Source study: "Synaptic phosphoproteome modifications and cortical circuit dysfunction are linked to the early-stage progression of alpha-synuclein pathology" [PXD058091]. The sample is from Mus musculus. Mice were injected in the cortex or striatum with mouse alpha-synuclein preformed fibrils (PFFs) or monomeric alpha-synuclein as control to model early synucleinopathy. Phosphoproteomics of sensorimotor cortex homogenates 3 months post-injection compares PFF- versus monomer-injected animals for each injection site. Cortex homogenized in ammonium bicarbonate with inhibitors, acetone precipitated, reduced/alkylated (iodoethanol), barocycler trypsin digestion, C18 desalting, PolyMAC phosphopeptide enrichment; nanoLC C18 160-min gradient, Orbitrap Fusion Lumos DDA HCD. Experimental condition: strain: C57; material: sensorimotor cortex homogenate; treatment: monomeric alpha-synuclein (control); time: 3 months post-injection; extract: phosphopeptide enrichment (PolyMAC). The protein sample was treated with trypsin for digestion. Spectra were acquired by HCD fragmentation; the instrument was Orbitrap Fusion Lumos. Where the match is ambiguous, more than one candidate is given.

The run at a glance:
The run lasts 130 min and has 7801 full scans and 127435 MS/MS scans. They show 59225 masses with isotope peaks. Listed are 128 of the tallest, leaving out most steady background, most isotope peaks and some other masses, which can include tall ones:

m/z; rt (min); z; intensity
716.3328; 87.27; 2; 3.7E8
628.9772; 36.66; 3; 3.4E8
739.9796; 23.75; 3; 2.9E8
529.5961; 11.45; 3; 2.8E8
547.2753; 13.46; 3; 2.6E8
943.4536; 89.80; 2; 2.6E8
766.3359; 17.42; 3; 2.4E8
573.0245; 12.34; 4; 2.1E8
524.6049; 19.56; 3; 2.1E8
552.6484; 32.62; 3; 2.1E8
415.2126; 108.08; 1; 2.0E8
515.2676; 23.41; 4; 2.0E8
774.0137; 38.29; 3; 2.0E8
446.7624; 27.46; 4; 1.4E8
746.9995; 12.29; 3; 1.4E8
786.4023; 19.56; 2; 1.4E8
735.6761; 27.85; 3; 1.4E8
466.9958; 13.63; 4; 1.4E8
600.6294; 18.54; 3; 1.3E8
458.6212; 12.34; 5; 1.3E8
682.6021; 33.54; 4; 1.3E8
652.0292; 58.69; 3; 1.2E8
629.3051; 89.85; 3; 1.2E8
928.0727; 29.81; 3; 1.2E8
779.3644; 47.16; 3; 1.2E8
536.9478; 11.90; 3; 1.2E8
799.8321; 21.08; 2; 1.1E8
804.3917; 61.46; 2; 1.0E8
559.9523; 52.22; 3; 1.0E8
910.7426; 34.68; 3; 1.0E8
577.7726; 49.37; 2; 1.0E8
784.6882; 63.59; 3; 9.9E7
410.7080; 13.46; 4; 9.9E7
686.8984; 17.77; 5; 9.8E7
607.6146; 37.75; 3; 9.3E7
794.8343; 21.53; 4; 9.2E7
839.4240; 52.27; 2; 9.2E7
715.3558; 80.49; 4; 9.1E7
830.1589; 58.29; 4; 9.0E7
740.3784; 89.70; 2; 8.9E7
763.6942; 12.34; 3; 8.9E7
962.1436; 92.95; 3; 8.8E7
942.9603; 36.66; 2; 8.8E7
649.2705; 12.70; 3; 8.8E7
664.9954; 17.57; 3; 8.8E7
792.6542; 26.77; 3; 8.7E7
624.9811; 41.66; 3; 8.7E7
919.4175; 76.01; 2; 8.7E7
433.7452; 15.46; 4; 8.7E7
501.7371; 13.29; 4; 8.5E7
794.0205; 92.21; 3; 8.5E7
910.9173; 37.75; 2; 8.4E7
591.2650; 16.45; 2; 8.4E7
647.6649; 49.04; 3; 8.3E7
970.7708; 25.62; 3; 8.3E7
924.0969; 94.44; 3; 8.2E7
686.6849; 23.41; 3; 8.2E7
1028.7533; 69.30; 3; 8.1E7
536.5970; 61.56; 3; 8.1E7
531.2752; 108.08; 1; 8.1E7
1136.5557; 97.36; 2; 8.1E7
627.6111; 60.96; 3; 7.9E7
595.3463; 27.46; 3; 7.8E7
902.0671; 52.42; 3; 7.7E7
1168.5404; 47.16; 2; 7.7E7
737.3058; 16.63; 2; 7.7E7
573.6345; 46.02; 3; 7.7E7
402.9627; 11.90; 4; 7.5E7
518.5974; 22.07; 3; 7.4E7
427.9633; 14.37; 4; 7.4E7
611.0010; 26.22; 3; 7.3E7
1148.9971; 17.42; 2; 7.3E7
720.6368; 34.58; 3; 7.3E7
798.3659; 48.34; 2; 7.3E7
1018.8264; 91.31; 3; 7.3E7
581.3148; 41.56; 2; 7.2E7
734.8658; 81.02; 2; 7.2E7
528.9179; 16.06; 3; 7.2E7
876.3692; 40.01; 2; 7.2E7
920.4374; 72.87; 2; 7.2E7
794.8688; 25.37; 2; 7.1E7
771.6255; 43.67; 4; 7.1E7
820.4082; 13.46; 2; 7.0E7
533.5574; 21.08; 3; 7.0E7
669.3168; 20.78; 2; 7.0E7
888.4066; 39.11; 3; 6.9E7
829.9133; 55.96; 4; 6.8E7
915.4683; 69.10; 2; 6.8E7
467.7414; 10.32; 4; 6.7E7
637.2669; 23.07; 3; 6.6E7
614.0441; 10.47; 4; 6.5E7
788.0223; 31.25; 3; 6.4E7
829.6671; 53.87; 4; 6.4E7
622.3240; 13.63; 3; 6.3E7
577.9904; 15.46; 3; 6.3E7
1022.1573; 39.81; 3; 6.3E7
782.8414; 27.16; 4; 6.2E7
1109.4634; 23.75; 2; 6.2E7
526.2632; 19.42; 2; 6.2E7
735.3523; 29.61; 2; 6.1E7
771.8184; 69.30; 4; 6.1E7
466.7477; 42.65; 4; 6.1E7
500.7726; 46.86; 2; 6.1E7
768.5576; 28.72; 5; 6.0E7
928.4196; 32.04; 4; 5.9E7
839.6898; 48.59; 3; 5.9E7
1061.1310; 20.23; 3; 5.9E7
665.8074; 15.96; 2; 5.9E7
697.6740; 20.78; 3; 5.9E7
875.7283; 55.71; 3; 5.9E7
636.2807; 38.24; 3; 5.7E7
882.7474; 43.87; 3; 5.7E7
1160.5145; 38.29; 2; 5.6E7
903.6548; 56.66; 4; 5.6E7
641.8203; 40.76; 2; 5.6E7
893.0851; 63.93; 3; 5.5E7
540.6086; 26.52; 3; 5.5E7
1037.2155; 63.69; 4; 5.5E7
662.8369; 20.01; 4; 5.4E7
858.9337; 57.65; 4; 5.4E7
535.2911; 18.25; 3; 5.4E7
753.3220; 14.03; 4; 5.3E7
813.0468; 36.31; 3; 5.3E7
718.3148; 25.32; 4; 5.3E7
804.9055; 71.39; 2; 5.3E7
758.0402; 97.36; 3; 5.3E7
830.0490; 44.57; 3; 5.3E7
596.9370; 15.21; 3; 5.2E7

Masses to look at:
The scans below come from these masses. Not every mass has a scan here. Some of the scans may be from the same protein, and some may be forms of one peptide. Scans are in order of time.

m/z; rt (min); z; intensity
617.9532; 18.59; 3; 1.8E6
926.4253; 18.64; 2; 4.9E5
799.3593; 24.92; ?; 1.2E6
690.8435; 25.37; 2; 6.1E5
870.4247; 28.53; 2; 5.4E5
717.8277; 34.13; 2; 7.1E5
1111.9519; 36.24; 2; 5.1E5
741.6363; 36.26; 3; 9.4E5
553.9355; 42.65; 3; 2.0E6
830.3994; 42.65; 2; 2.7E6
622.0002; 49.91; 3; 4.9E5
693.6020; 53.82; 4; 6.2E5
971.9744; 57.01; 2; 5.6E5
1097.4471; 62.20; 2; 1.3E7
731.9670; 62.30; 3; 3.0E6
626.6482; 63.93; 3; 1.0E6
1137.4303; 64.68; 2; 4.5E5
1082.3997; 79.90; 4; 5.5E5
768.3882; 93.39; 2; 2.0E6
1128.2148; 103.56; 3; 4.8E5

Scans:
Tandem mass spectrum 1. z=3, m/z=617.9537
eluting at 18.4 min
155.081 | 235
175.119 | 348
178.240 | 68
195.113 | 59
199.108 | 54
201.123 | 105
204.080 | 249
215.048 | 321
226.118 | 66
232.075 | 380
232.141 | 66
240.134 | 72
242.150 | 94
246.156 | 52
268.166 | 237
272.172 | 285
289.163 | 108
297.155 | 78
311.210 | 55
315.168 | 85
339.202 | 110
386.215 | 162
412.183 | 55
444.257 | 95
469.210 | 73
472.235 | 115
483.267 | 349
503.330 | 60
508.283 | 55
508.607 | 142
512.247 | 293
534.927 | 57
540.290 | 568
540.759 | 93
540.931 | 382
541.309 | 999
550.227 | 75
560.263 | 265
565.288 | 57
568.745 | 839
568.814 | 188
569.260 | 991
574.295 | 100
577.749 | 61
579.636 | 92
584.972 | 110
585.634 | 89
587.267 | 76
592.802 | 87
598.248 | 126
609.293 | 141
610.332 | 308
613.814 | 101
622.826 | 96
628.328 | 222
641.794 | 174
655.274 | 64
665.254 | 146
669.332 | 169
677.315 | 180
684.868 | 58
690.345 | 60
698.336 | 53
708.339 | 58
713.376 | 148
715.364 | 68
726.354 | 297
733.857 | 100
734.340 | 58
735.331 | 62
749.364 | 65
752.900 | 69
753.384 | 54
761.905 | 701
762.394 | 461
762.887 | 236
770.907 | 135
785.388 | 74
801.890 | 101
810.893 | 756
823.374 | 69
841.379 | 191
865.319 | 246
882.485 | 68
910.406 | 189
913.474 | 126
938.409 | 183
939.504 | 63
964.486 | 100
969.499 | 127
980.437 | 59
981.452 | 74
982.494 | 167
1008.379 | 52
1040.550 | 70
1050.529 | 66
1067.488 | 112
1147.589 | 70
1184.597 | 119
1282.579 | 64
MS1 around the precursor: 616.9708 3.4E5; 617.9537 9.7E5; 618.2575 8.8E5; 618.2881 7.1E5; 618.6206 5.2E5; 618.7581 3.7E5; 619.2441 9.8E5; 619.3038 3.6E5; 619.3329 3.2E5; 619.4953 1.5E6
Best match: AC[Carbamidomethyl]PGLAGSASGSKS[Phospho]PPATR (confidence 0.95)
Protein: Protein capicua homolog (Cic, Q924A2)
Fragment ions: y1 (175.12), a2 (204.08), b2 (232.08), int. GLA (242.15), int. PGL (268.17), int. PGLA (339.20), y4 (444.26), y17^3+ (540.93), y5 (541.31), y13-H3PO4^2+ (592.80), y6-H3PO4 (610.33), y14-H3PO4^2+ (628.33), y13^2+ (641.79), y14^2+ (677.32), y15-H3PO4^2+ (684.87), y16-H3PO4^2+ (713.38), y15^2+ (733.86), y17-H3PO4^2+ (761.91), y17-H2O^2+ (801.89), y17^2+ (810.89), y9-H3PO4 (882.49), y11-H3PO4 (1040.55), y10 (1067.49), y13-H3PO4 (1184.60), y13 (1282.58)

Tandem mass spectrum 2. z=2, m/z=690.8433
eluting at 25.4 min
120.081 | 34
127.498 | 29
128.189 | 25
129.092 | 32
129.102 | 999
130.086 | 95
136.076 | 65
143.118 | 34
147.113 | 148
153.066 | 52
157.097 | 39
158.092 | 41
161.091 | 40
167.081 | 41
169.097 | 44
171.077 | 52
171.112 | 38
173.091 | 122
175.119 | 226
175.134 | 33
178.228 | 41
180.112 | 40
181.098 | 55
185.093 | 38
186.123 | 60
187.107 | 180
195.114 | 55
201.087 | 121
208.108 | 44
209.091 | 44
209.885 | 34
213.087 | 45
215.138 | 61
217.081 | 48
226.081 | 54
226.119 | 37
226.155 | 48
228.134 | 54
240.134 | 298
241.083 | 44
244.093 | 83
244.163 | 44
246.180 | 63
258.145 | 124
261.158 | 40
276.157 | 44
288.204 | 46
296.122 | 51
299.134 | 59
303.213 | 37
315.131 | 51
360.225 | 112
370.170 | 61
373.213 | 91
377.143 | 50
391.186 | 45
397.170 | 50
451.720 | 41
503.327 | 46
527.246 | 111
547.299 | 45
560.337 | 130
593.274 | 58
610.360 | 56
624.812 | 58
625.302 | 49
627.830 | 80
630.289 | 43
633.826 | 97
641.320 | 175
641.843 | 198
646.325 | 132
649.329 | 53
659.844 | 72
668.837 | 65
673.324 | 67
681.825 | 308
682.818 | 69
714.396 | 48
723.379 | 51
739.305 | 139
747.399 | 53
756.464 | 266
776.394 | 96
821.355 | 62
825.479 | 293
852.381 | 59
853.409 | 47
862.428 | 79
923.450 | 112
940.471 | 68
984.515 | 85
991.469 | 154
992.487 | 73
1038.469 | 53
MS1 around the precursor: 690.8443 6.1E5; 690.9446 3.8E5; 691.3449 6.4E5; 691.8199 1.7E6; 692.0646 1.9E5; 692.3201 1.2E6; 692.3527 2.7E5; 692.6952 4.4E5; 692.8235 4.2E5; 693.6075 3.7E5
Best match: AEEKS[Phospho]PVSINVK (confidence 0.99)
Protein: Cyclin-L1 (Ccnl1, Q52KE7)
Fragment ions: y1-H2O (129.10), y1-NH3 (130.09), y1 (147.11), a2 (173.09), b2 (201.09), y2 (246.18), y3 (360.23), b5-H3PO4 (527.25), y5 (560.34), int. PVSINV (610.36), parent-H3PO4^2+ (641.84), y11-H2O^2+ (646.33), parent-H2O^2+ (681.83), b7-H3PO4 (723.38), y7 (756.46), b7 (821.36), y8-H3PO4 (825.48), y8 (923.45)

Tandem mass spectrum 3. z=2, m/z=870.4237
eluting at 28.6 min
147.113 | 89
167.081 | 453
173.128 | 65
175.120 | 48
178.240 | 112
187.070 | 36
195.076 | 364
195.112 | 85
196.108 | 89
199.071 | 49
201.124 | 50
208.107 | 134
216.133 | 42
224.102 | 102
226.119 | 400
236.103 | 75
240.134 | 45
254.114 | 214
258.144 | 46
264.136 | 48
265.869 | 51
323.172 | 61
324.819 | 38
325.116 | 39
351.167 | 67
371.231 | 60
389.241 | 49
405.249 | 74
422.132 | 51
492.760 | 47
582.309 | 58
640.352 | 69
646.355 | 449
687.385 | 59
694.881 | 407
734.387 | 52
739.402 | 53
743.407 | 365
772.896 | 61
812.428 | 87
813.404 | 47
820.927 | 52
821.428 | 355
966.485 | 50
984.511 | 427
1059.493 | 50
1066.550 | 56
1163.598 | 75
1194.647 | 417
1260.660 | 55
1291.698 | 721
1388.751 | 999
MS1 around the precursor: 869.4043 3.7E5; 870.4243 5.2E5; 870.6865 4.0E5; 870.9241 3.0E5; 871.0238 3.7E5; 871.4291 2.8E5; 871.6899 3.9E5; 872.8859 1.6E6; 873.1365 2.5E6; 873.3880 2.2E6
Best match: SS[Phospho]PPPPLPAEERPGTK (confidence 0.70) / S[Phospho]SPPPPLPAEERPGTK (confidence 0.20)
Protein: Protein capicua homolog (Cic, Q924A2)
Fragment ions for the leading candidate: y1 (147.11), int. PP (195.11), b3-H3PO4 (254.11), b4-H3PO4 (351.17), int. PPPL (405.25), y9^2+ (492.76), y12^2+ (646.36), y6 (687.39), y13^2+ (694.88), y14^2+ (743.41), parent-H3PO4^2+ (821.43), y9 (984.51), y11 (1194.65), y12 (1291.70), y13 (1388.75)

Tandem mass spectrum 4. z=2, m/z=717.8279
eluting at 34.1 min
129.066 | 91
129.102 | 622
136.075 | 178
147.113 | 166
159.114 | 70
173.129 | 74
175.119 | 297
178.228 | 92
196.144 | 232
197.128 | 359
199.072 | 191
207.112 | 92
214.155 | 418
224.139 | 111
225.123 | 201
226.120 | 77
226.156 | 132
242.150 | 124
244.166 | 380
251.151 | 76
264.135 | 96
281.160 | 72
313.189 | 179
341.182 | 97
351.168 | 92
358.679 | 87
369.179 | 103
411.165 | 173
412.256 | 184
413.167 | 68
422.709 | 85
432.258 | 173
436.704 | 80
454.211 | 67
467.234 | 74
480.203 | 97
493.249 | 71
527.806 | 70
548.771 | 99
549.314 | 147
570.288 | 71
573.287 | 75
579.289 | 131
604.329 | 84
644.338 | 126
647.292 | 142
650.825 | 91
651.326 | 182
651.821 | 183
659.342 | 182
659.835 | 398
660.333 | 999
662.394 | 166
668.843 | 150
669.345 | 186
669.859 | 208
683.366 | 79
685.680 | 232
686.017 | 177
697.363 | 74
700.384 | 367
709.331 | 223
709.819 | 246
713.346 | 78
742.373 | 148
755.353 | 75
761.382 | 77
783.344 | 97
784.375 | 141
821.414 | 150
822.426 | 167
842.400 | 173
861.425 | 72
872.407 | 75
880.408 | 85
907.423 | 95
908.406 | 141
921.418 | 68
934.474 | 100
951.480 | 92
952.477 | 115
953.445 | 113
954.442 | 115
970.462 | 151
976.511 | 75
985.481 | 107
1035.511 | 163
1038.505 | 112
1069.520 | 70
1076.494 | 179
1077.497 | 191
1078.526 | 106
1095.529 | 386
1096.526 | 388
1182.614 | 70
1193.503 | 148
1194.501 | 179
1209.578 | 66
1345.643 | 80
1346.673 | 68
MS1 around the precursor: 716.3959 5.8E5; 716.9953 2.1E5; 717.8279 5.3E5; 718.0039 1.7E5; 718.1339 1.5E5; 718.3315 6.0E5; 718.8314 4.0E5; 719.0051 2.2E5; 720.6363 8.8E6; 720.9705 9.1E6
Best match: QLGSEC[Carbamidomethyl]LHVS[Phospho]PK (confidence 0.99)
Protein: Acyl-coenzyme A thioesterase 1 (Acot1, O55137)
Fragment ions: y1-H2O (129.10), y1 (147.11), a2 (214.16), b2-H2O (224.14), b2-NH3 (225.12), y2-H2O (226.16), b2 (242.15), y2 (244.17), b3-H2O (281.16), y3-H3PO4 (313.19), b4-NH3 (369.18), y3 (411.17), y4-H3PO4 (412.26), b8-H2O^2+ (454.21), y5-H3PO4 (549.31), y5 (647.29), y6-H3PO4 (662.39), parent-H3PO4^2+ (668.84), parent-H3PO4^2+ M+1 (669.35), y7-H3PO4 (822.43), y8-H3PO4 (951.48), y9-H3PO4 (1038.51), y10-H3PO4 (1095.53), y10-H3PO4 M+1 (1096.53), y10 (1193.50), y10 M+1 (1194.50)

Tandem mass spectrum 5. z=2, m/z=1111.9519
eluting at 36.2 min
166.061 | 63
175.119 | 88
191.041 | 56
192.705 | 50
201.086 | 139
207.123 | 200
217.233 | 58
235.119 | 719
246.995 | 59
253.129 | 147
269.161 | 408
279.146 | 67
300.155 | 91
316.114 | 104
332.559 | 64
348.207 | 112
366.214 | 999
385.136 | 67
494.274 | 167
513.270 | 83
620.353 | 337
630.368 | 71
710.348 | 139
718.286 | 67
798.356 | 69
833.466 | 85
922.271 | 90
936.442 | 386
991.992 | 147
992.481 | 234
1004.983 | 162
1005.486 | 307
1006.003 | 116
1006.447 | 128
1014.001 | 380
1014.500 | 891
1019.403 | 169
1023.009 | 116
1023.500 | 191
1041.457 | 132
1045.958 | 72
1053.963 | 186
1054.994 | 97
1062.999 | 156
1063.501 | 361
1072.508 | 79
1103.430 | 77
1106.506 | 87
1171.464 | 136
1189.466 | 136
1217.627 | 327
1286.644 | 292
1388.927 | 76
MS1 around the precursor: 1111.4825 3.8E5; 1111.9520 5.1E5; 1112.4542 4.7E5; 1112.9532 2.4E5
Best match: AEDSYTSQHTS[Phospho]PESEGAPHL (confidence 0.80) / AEDSYTSQHT[Phospho]SPESEGAPHL (confidence 0.10)
Protein: Epidermal growth factor receptor kinase substrate 8-like protein 2 (Eps8l2, Q99K30)
Fragment ions for the leading candidate: b2 (201.09), y2 (269.16), b3 (316.11), y3 (366.21), b4-H2O (385.14), y5 (494.27), y7 (710.35), y9 (936.44), b9 (1019.40), y10 (1103.43), y11-H3PO4 (1106.51), b11-H3PO4 (1189.47)

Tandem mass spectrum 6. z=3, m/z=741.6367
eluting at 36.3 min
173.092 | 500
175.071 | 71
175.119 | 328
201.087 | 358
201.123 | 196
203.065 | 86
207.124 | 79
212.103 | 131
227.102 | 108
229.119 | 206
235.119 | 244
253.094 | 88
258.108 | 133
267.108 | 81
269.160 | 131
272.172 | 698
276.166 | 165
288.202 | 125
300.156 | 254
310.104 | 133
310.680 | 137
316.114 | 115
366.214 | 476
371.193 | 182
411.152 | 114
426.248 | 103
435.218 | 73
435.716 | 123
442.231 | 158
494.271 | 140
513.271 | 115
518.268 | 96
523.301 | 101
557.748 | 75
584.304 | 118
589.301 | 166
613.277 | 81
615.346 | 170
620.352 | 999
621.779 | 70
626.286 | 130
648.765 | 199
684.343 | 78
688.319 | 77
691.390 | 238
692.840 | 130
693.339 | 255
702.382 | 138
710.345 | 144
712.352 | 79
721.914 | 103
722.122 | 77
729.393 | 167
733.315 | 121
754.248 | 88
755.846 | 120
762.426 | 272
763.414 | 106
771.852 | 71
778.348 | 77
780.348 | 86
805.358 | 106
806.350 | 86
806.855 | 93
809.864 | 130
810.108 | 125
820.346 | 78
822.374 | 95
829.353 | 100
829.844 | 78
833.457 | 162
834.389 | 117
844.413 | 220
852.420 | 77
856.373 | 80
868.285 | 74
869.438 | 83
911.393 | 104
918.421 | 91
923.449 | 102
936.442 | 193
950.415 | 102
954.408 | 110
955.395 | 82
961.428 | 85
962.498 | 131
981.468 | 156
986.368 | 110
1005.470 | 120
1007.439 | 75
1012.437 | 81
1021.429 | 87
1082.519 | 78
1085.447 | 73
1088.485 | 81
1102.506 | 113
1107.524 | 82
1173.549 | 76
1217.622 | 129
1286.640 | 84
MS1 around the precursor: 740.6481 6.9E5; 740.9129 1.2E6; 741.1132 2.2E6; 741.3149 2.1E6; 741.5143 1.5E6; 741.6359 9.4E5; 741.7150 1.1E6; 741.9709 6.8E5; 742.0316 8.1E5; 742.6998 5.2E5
Best match: AEDSYTSQHTS[Phospho]PESEGAPHL (confidence 0.80)
Protein: Epidermal growth factor receptor kinase substrate 8-like protein 2 (Eps8l2, Q99K30), if the peptide is right
Fragment ions: a2 (173.09), b2 (201.09), y2 (269.16), b3 (316.11), y3 (366.21), y5 (494.27), y7 (710.35), y15-H3PO4^2+ (780.35), y15-H2O^2+ (820.35), y15^2+ (829.35), y9-H2O (918.42), y9 (936.44), y17^2+ (954.41), y10-H3PO4 (1005.47), y10-H2O (1085.45)

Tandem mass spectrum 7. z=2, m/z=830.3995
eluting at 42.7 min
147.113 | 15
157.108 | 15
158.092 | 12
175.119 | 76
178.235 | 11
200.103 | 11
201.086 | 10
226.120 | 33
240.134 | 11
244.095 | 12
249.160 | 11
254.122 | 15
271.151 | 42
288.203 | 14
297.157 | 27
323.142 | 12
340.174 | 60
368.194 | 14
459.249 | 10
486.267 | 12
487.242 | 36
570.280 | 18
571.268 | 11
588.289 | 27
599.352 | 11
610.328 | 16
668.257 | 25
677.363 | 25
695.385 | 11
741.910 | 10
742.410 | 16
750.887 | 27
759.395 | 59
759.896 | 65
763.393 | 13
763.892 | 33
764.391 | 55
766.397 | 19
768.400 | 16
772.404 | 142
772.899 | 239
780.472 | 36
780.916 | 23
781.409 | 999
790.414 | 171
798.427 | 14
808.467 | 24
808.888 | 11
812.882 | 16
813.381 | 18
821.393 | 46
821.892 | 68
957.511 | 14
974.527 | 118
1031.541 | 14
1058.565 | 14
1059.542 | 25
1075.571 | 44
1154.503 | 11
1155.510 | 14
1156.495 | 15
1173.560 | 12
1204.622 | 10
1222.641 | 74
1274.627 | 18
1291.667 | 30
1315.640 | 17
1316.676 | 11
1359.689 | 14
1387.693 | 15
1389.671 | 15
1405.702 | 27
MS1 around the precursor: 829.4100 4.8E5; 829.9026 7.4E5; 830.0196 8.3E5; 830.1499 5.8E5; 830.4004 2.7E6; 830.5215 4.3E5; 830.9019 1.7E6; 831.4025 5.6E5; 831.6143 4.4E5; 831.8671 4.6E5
Best match: RNS[Phospho]FTPLSSSNTIR (confidence 0.99)
Protein: 6-phosphofructo-2-kinase/fructose-2,6-bisphosphatase 2 (Pfkfb2, P70265)
Fragment ions: y1-H2O (157.11), y1-NH3 (158.09), y1 (175.12), b2-NH3 (254.12), b2 (271.15), y2 (288.20), b3-H3PO4 (340.17), y4-NH3 (486.27), b4-H3PO4 (487.24), b5-H3PO4 (588.29), b5-H2O (668.26), y6 (677.36), y7 (764.39), parent-H3PO4^2+ (781.41), b7-H3PO4 (798.43), parent-H2O^2+ (821.39), parent-H2O^2+ M+1 (821.89), y9 (974.53), y10 (1075.57), b11-H3PO4 (1173.56), y11-H2O (1204.62), y11 (1222.64), y12-H3PO4 (1291.67), b13-H3PO4 (1387.69), y13-H3PO4 (1405.70)

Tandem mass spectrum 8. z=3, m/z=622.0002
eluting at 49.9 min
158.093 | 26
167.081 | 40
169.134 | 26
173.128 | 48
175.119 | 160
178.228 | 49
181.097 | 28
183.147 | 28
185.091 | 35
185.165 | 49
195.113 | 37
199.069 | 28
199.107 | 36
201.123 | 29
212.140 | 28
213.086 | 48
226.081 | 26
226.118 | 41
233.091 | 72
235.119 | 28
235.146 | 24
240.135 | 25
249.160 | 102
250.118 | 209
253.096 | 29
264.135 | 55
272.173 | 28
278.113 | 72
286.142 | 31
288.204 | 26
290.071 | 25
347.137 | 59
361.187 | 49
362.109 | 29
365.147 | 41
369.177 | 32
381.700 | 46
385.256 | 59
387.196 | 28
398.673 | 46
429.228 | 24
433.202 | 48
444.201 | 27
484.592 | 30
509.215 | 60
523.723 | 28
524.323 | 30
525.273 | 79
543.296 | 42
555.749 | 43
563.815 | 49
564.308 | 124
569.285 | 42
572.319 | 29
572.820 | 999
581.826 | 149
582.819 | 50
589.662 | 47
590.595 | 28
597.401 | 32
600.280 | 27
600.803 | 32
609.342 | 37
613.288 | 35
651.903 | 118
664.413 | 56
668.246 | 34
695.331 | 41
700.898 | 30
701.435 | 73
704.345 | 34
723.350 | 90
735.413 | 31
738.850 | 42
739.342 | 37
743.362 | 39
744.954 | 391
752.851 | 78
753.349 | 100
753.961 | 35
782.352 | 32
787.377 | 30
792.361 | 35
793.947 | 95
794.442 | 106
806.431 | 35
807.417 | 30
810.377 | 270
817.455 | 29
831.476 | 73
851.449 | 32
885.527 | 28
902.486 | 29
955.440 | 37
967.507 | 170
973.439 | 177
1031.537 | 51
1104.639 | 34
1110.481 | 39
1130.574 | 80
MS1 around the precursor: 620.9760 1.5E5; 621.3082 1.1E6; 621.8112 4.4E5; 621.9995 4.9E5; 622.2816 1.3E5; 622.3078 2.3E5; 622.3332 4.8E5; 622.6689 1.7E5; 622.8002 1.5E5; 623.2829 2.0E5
Best match: NYSVGSRPLKPLS[Phospho]PLR (confidence 0.90)
Protein: 6-phosphofructo-2-kinase/fructose-2,6-bisphosphatase 2 (Pfkfb2, P70265)
Fragment ions: y1-NH3 (158.09), y1 (175.12), a2 (250.12), b2 (278.11), y2 (288.20), b3-H2O (347.14), b3 (365.15), y6^2+ (381.70), y3 (385.26), b10-NH3^2+ (543.30), y12-H3PO4^2+ (651.90), y6-H3PO4 (664.41), y12^2+ (700.90), y13-H3PO4^2+ (701.44), y14-H3PO4^2+ (744.95), y14^2+ (793.95), y14^2+ M+1 (794.44)

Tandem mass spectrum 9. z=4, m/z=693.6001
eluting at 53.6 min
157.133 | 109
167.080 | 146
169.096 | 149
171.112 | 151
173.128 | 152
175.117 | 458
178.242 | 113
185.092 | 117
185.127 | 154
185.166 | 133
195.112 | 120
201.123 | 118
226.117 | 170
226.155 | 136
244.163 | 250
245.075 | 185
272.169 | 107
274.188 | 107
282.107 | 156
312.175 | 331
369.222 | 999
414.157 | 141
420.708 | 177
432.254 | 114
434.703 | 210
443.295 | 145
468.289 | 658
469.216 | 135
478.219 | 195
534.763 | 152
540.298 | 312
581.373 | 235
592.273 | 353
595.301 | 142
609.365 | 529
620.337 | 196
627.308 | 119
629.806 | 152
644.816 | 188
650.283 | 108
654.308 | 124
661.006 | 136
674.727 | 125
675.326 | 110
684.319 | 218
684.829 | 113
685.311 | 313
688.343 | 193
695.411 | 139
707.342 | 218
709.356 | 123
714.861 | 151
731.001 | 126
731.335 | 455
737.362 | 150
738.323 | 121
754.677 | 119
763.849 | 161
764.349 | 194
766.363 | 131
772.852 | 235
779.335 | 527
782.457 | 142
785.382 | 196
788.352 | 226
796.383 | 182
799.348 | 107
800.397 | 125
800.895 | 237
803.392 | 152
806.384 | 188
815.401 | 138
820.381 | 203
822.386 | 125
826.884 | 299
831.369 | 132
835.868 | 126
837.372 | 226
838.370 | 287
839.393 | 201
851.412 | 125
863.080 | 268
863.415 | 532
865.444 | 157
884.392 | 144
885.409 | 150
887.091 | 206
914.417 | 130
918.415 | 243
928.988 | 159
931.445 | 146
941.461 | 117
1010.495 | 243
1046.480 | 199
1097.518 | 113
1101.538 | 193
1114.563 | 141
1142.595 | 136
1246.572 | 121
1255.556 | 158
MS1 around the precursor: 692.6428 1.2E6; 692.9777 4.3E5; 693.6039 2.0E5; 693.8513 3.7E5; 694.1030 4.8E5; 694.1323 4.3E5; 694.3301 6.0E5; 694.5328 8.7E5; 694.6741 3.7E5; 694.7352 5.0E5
Best match: AVSS[Phospho]PPTSPRPGSAATISSSASNIVPPR (confidence 0.45) / AVSSPPTS[Phospho]PRPGSAATISSSASNIVPPR (confidence 0.20) / AVS[Phospho]SPPTSPRPGSAATISSSASNIVPPR (confidence 0.10) / AVSSPPTSPRPGS[Phospho]AATISSSASNIVPPR (confidence 0.05)
Protein: Signal recognition particle subunit SRP72 (Srp72, F8VQC1)
Fragment ions for the leading candidate: b2 (171.11), y1 (175.12), y2 (272.17), y3 (369.22), y4 (468.29), y5 (581.37), y6 (695.41), b16-H2O^2+ (763.85), b16-H2O^2+ M+1 (764.35), b16^2+ (772.85), b17-H2O^2+ (820.38)

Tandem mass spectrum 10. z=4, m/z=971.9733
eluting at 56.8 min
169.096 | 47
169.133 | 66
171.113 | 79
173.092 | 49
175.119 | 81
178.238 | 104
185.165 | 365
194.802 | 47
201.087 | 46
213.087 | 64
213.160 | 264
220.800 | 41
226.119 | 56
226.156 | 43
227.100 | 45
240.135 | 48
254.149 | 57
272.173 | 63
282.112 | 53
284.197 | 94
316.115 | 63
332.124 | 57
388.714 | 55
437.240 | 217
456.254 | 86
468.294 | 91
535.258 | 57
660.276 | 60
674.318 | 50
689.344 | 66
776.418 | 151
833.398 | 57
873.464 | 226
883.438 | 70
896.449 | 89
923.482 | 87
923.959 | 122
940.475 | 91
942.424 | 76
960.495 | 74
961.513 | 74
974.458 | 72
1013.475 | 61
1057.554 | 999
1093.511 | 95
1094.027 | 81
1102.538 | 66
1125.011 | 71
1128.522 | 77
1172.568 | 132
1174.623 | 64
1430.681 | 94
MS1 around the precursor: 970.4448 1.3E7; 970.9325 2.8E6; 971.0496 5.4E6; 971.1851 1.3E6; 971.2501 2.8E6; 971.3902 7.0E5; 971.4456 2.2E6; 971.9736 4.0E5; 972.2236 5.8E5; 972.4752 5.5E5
Best match: LVAEDSFAGPVLQEKPSASS[Phospho]PQHSAVDPSPPAAGHAPR (confidence 0.60) / LVAEDSFAGPVLQEKPSAS[Phospho]SPQHSAVDPSPPAAGHAPR (confidence 0.15) / LVAEDSFAGPVLQEKPS[Phospho]ASSPQHSAVDPSPPAAGHAPR (confidence 0.10)
Protein: Centrosomal protein of 104 kDa (Cep104, Q80V31)
Fragment ions for the leading candidate: int. PA (169.10), int. VA (171.11), int. AE-CO (173.09), y1 (175.12), a2 (185.17), int. AE (201.09), int. DP (213.09), b2 (213.16), int. PQ (226.12), int. KP (226.16), int. PAA (240.14), int. GPV (254.15), y2 (272.17), b3 (284.20), int. AED (316.12), y8^2+ (388.71), y9^2+ (437.24), y8 (776.42), b8 (833.40), y9 (873.46), y18^2+ (896.45), y10 (960.50), y20-H3PO4^2+ (974.46), y11 (1057.55), y22-H2O^2+ (1093.51), y12 (1172.57)

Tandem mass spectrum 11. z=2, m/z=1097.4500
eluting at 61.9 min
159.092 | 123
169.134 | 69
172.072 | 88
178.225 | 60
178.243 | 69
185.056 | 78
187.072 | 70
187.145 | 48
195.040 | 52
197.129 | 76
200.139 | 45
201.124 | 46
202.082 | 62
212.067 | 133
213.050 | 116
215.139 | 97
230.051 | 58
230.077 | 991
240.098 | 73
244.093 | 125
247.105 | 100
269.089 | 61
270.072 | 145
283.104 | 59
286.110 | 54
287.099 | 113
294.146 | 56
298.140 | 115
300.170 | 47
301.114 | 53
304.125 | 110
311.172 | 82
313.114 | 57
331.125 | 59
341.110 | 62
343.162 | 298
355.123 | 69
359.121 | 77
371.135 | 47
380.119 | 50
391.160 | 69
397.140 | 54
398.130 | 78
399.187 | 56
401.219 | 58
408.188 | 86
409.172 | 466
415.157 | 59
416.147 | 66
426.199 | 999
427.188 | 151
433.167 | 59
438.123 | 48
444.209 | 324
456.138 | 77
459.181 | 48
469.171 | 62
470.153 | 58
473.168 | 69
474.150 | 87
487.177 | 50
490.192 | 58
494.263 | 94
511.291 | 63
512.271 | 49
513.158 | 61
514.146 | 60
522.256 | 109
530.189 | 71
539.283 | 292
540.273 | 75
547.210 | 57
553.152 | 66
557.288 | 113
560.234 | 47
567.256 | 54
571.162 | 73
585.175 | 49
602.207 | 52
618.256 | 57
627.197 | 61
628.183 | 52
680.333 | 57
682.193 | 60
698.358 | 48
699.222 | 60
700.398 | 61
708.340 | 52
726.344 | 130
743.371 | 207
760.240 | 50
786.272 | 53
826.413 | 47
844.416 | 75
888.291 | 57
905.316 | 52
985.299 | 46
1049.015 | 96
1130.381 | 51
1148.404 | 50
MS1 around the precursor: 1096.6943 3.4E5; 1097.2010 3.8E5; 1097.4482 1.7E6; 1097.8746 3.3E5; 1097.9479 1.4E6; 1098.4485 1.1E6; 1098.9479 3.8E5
Best match: DNLTLWTSDQQDDDGGEGNN (confidence 0.99)
Protein: 14-3-3 protein gamma (Ywhag, P61982)
Fragment ions: imm(W) (159.09), int. GN (172.07), int. GE (187.07), int. LT-CO (187.15), int. LT-H2O (197.13), a2 (202.08), b2-H2O (212.07), b2-NH3 (213.05), int. LT (215.14), b2 (230.08), int. DQ (244.09), y2 (247.11), int. EGN-H2O (283.10), y3-NH3 (287.10), int. LW (300.17), int. EGN (301.11), y3 (304.13), int. SDQ-H2O (313.11), int. SDQ (331.13), b3 (343.16), int. QDD (359.12), int. TLW (401.22), y4-H2O (415.16), y4-NH3 (416.15), b4-H2O (426.20), b4-NH3 (427.19), y4 (433.17), b4 (444.21), int. SDQQ (459.18), y5-NH3 (473.17), int. DQQD (487.18), y5 (490.19), y6-NH3 (530.19), b5-H2O (539.28), b5-NH3 (540.27), y6 (547.21), b5 (557.29), b6-NH3 (726.34), b6 (743.37), y8-NH3 (760.24), b7-H2O (826.41), b7 (844.42), y11-H2O (1130.38), y11 (1148.40)

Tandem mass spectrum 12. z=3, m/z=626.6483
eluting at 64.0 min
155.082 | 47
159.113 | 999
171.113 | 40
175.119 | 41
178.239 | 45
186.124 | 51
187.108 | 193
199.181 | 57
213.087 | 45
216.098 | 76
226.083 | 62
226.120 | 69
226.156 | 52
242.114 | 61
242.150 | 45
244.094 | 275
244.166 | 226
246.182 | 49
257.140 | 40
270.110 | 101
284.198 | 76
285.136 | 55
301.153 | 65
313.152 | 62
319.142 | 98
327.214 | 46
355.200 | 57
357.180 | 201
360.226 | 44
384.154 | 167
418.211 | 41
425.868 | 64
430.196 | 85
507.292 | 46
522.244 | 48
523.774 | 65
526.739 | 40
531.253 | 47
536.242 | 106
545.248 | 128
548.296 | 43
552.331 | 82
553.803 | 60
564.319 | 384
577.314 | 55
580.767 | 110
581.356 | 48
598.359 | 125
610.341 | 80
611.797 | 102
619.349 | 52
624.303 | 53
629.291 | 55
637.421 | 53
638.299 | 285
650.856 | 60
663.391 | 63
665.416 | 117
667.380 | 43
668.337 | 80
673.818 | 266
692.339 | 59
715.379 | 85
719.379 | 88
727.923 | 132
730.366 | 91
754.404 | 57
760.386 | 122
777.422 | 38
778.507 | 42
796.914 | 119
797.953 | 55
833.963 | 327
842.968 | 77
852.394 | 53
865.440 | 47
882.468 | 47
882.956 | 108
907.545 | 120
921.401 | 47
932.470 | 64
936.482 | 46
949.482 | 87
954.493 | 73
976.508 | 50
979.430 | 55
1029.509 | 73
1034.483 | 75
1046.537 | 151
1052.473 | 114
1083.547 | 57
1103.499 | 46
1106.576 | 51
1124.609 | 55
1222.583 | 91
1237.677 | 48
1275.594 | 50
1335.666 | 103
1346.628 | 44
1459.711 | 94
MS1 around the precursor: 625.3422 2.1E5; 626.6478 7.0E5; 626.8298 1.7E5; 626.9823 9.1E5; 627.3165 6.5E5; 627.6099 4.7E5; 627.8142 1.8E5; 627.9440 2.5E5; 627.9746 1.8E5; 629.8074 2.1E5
Best match: SVNEILGLAESS[Phospho]PKEPK (confidence 0.90) / SVNEILGLAES[Phospho]SPKEPK (confidence 0.10)
Protein: Caspase activity and apoptosis inhibitor 1 (Caap1, Q8VDY9)
Fragment ions for the leading candidate: a2 (159.11), b2 (187.11), y2-H2O (226.16), y4-H2O^2+ (242.15), y2 (244.17), int. ILG (284.20), b3 (301.15), y3-H2O (355.20), int. NEI (357.18), b4 (430.20), y9^2+ (526.74), y5 (598.36), y11^2+ (611.80), y12-H3PO4^2+ (619.35), y6-H3PO4 (667.38), y12^2+ (668.34), y7 (852.39), y9-H3PO4 (954.49), y9 (1052.47), y11-H3PO4 (1124.61), y11 (1222.58), y12-H3PO4 (1237.68), y12 (1335.67)

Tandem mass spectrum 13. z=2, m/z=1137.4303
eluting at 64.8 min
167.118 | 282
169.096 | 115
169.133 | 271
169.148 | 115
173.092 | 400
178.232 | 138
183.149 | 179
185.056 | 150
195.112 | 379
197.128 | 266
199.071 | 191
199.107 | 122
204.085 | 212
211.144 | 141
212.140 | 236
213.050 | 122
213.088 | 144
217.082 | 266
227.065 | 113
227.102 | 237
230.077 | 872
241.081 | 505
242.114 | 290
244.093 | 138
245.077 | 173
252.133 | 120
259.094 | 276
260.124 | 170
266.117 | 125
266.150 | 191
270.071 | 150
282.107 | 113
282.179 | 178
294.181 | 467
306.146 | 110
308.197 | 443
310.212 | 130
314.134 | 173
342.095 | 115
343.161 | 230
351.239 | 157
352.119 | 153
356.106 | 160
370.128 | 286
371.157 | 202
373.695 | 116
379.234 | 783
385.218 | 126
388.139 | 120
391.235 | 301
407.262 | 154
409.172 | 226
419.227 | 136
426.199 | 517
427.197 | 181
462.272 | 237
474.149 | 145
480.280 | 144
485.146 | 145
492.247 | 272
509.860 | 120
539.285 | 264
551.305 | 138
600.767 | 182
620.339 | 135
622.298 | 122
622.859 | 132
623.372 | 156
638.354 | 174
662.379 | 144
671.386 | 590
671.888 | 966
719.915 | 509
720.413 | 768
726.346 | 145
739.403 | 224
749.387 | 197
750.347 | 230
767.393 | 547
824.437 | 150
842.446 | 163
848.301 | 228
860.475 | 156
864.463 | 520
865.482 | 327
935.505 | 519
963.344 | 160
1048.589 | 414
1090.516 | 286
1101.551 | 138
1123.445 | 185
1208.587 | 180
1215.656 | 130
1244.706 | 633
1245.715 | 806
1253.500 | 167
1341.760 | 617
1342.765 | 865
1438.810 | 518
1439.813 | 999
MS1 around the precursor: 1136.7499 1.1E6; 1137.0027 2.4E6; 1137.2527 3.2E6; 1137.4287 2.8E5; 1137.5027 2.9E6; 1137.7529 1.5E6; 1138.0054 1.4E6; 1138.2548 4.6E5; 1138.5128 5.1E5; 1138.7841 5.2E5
Best match: DNLTLWTS[Phospho]DQQDDDGGEGNN (confidence 0.30) / DNLTLWT[Phospho]SDQQDDDGGEGNN (confidence 0.20) / DNLT[Phospho]LWTSDQQDDDGGEGNN (confidence 0.05)
Protein: 14-3-3 protein gamma (Ywhag, P61982), if the peptide is right
Fragment ions for the leading candidate: b2-NH3 (213.05), b2 (230.08), b3 (343.16), b4-H2O (426.20), b5-H2O (539.29), b6-NH3 (726.35)

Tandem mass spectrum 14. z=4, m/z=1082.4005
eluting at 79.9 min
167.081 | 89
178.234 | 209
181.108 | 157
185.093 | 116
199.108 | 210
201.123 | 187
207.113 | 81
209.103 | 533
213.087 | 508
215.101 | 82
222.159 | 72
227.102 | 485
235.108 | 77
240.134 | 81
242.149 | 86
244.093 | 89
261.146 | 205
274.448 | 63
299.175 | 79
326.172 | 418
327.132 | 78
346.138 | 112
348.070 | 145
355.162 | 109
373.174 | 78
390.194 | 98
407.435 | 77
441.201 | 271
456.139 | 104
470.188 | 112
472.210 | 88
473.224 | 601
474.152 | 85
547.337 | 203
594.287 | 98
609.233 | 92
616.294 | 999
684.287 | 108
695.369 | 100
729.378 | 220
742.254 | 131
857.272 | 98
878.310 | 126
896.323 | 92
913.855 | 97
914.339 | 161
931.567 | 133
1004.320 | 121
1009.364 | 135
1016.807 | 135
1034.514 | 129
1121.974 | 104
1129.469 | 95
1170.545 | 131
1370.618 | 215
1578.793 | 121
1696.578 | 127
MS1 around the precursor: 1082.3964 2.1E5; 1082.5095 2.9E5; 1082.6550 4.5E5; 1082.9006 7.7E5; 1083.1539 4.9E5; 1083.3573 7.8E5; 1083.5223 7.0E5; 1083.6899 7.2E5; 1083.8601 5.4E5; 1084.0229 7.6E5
Best match: FSEMMDHMGGDEDVDLPEVDGADDDSQDS[Phospho]DDEKM[Oxidation]PDLE (confidence 0.35) / FSEMMDHMGGDEDVDLPEVDGADDDS[Phospho]QDSDDEKM[Oxidation]PDLE (confidence 0.20)
Protein: Prostaglandin E synthase 3 (Ptges3, Q9R0Q7), if the peptide is right
Fragment ions for the leading candidate: a2 (207.11), b2 (235.11), y2 (261.15), b3-H2O (346.14), y4 (473.22), b7 (878.31), b16-H2O^2+ (896.32), b8 (1009.36), b15 (1696.58)

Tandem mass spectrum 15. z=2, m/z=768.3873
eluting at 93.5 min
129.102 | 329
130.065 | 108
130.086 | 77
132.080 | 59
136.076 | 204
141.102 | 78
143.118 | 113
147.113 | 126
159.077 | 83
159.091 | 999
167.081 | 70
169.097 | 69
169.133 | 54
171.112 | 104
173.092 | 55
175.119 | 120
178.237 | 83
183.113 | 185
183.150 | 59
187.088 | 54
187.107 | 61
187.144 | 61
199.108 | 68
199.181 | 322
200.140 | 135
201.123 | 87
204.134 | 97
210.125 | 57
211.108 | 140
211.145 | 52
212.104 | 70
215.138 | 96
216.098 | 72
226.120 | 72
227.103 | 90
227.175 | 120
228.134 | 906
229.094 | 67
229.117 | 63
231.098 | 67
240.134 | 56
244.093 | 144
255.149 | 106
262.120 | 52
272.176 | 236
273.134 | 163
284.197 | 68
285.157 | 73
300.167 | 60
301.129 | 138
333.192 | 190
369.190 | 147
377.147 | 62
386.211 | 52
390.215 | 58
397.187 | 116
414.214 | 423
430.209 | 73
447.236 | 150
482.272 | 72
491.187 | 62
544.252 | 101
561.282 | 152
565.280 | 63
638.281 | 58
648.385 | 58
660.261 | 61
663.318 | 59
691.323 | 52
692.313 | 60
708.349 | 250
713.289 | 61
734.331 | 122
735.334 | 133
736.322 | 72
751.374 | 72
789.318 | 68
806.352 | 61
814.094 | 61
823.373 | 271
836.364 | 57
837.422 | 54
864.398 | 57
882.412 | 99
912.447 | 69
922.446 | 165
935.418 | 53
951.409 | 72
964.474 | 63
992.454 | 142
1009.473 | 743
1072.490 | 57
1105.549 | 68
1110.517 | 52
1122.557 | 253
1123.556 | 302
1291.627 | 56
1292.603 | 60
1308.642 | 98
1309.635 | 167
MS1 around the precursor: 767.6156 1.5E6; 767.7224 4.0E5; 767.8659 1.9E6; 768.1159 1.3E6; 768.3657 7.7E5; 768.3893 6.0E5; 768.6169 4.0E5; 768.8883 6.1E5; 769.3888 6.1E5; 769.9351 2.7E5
Best match: LNWLSVDFNNWK (confidence 0.99)
Protein: Prostaglandin E synthase 3 (Ptges3, Q9R0Q7)
Fragment ions: y1-H2O (129.10), y1-NH3 (130.09), y1 (147.11), imm(W) (159.09), int. SV-H2O (169.10), int. LS-H2O (183.11), int. SV (187.11), a2 (200.14), int. LS (201.12), b2-H2O (210.13), b2-NH3 (211.11), b2 (228.13), int. NN (229.09), int. FN (262.12), int. NW-CO (273.13), int. NW (301.13), y2 (333.19), int. DFN (377.15), b3-NH3 (397.19), b3 (414.21), y3-NH3 (430.21), y3 (447.24), int. DFNN (491.19), y4-NH3 (544.25), y4 (561.28), y5-NH3 (691.32), y5 (708.35), y6-NH3 (806.35), y6 (823.37), y7 (922.45), y8-NH3 (992.45), y8 (1009.47), y9 (1122.56), y9 M+1 (1123.56), y10 (1308.64)

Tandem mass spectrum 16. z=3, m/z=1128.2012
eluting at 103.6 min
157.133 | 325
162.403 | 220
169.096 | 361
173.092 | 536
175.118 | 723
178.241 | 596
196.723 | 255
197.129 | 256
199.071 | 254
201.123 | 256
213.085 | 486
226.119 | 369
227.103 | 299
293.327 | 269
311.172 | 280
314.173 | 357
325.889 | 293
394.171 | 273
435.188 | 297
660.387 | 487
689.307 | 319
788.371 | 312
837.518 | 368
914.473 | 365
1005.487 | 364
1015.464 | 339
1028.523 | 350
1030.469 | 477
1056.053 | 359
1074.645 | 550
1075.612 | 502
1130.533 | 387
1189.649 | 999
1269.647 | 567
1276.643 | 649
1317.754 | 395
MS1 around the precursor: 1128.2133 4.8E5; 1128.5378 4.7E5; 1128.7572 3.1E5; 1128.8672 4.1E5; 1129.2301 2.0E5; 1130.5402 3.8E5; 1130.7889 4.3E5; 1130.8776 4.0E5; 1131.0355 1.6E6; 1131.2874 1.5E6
Best match: TAFDEAIAELDT[Phospho]LSEESYKDSTLIMQLLR (confidence 0.60) / TAFDDAIAELDT[Phospho]LNEDSYKDSTLIMQLLR via the M+1 peak (confidence 0.15) / TAFDDAIAELDTLNEDS[Phospho]YKDSTLIMQLLR via the M+1 peak (confidence 0.10)
Protein: 14-3-3 protein zeta/delta (Ywhaz, P63101), if the peptide is right
Fragment ions for the leading candidate: b2 (173.09), y1 (175.12), int. EAI (314.17), b4 (435.19), y5 (660.39), y9 (1074.65), y10 (1189.65), y11 (1317.75)

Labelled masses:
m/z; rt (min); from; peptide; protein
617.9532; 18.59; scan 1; AC[Carbamidomethyl]PGLAGSASGSKS[Phospho]PPATR; Cic
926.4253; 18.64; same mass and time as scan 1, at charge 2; AC[Carbamidomethyl]PGLAGSASGSKS[Phospho]PPATR; Cic
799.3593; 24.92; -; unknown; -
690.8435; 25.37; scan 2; AEEKS[Phospho]PVSINVK; Ccnl1
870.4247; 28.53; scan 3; SS[Phospho]PPPPLPAEERPGTK (site uncertain); Cic
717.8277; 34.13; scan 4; QLGSEC[Carbamidomethyl]LHVS[Phospho]PK; Acot1
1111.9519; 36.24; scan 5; AEDSYTSQHTS[Phospho]PESEGAPHL (site uncertain); Eps8l2
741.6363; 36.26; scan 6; AEDSYTSQHTS[Phospho]PESEGAPHL (uncertain); Eps8l2, if the peptide is right
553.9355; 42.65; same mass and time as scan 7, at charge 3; RNS[Phospho]FTPLSSSNTIR; Pfkfb2
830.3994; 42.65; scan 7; RNS[Phospho]FTPLSSSNTIR; Pfkfb2
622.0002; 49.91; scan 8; NYSVGSRPLKPLS[Phospho]PLR; Pfkfb2
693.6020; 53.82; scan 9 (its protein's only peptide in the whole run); AVSS[Phospho]PPTSPRPGSAATISSSASNIVPPR (site uncertain); Srp72 (rests on one peptide)
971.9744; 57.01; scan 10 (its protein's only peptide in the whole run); LVAEDSFAGPVLQEKPSASS[Phospho]PQHSAVDPSPPAAGHAPR (site uncertain); Cep104 (rests on one peptide)
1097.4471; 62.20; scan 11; DNLTLWTSDQQDDDGGEGNN; Ywhag
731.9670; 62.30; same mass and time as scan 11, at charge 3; DNLTLWTSDQQDDDGGEGNN; Ywhag
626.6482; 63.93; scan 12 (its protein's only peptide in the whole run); SVNEILGLAESS[Phospho]PKEPK (site uncertain); Caap1 (rests on one peptide)
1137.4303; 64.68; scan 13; DNLTLWTS[Phospho]DQQDDDGGEGNN (only a guess); Ywhag, if the peptide is right
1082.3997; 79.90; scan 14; FSEMMDHMGGDEDVDLPEVDGADDDSQDS[Phospho]DDEKM[Oxidation]PDLE (only a guess); Ptges3, if the peptide is right
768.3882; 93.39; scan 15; LNWLSVDFNNWK; Ptges3
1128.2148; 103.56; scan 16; TAFDEAIAELDT[Phospho]LSEESYKDSTLIMQLLR (uncertain); Ywhaz, if the peptide is right

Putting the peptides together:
- Scans 1 and 3: 2 peptides of Protein capicua homolog (Cic, Q924A2). These scans cover residues 7-25 and 2147-2162 of its 2510 residues.
- Scans 7 and 8: 2 peptides of 6-phosphofructo-2-kinase/fructose-2,6-bisphosphatase 2 (Pfkfb2, P70265). These scans cover residues 467-480 and 484-499 of its 519 residues.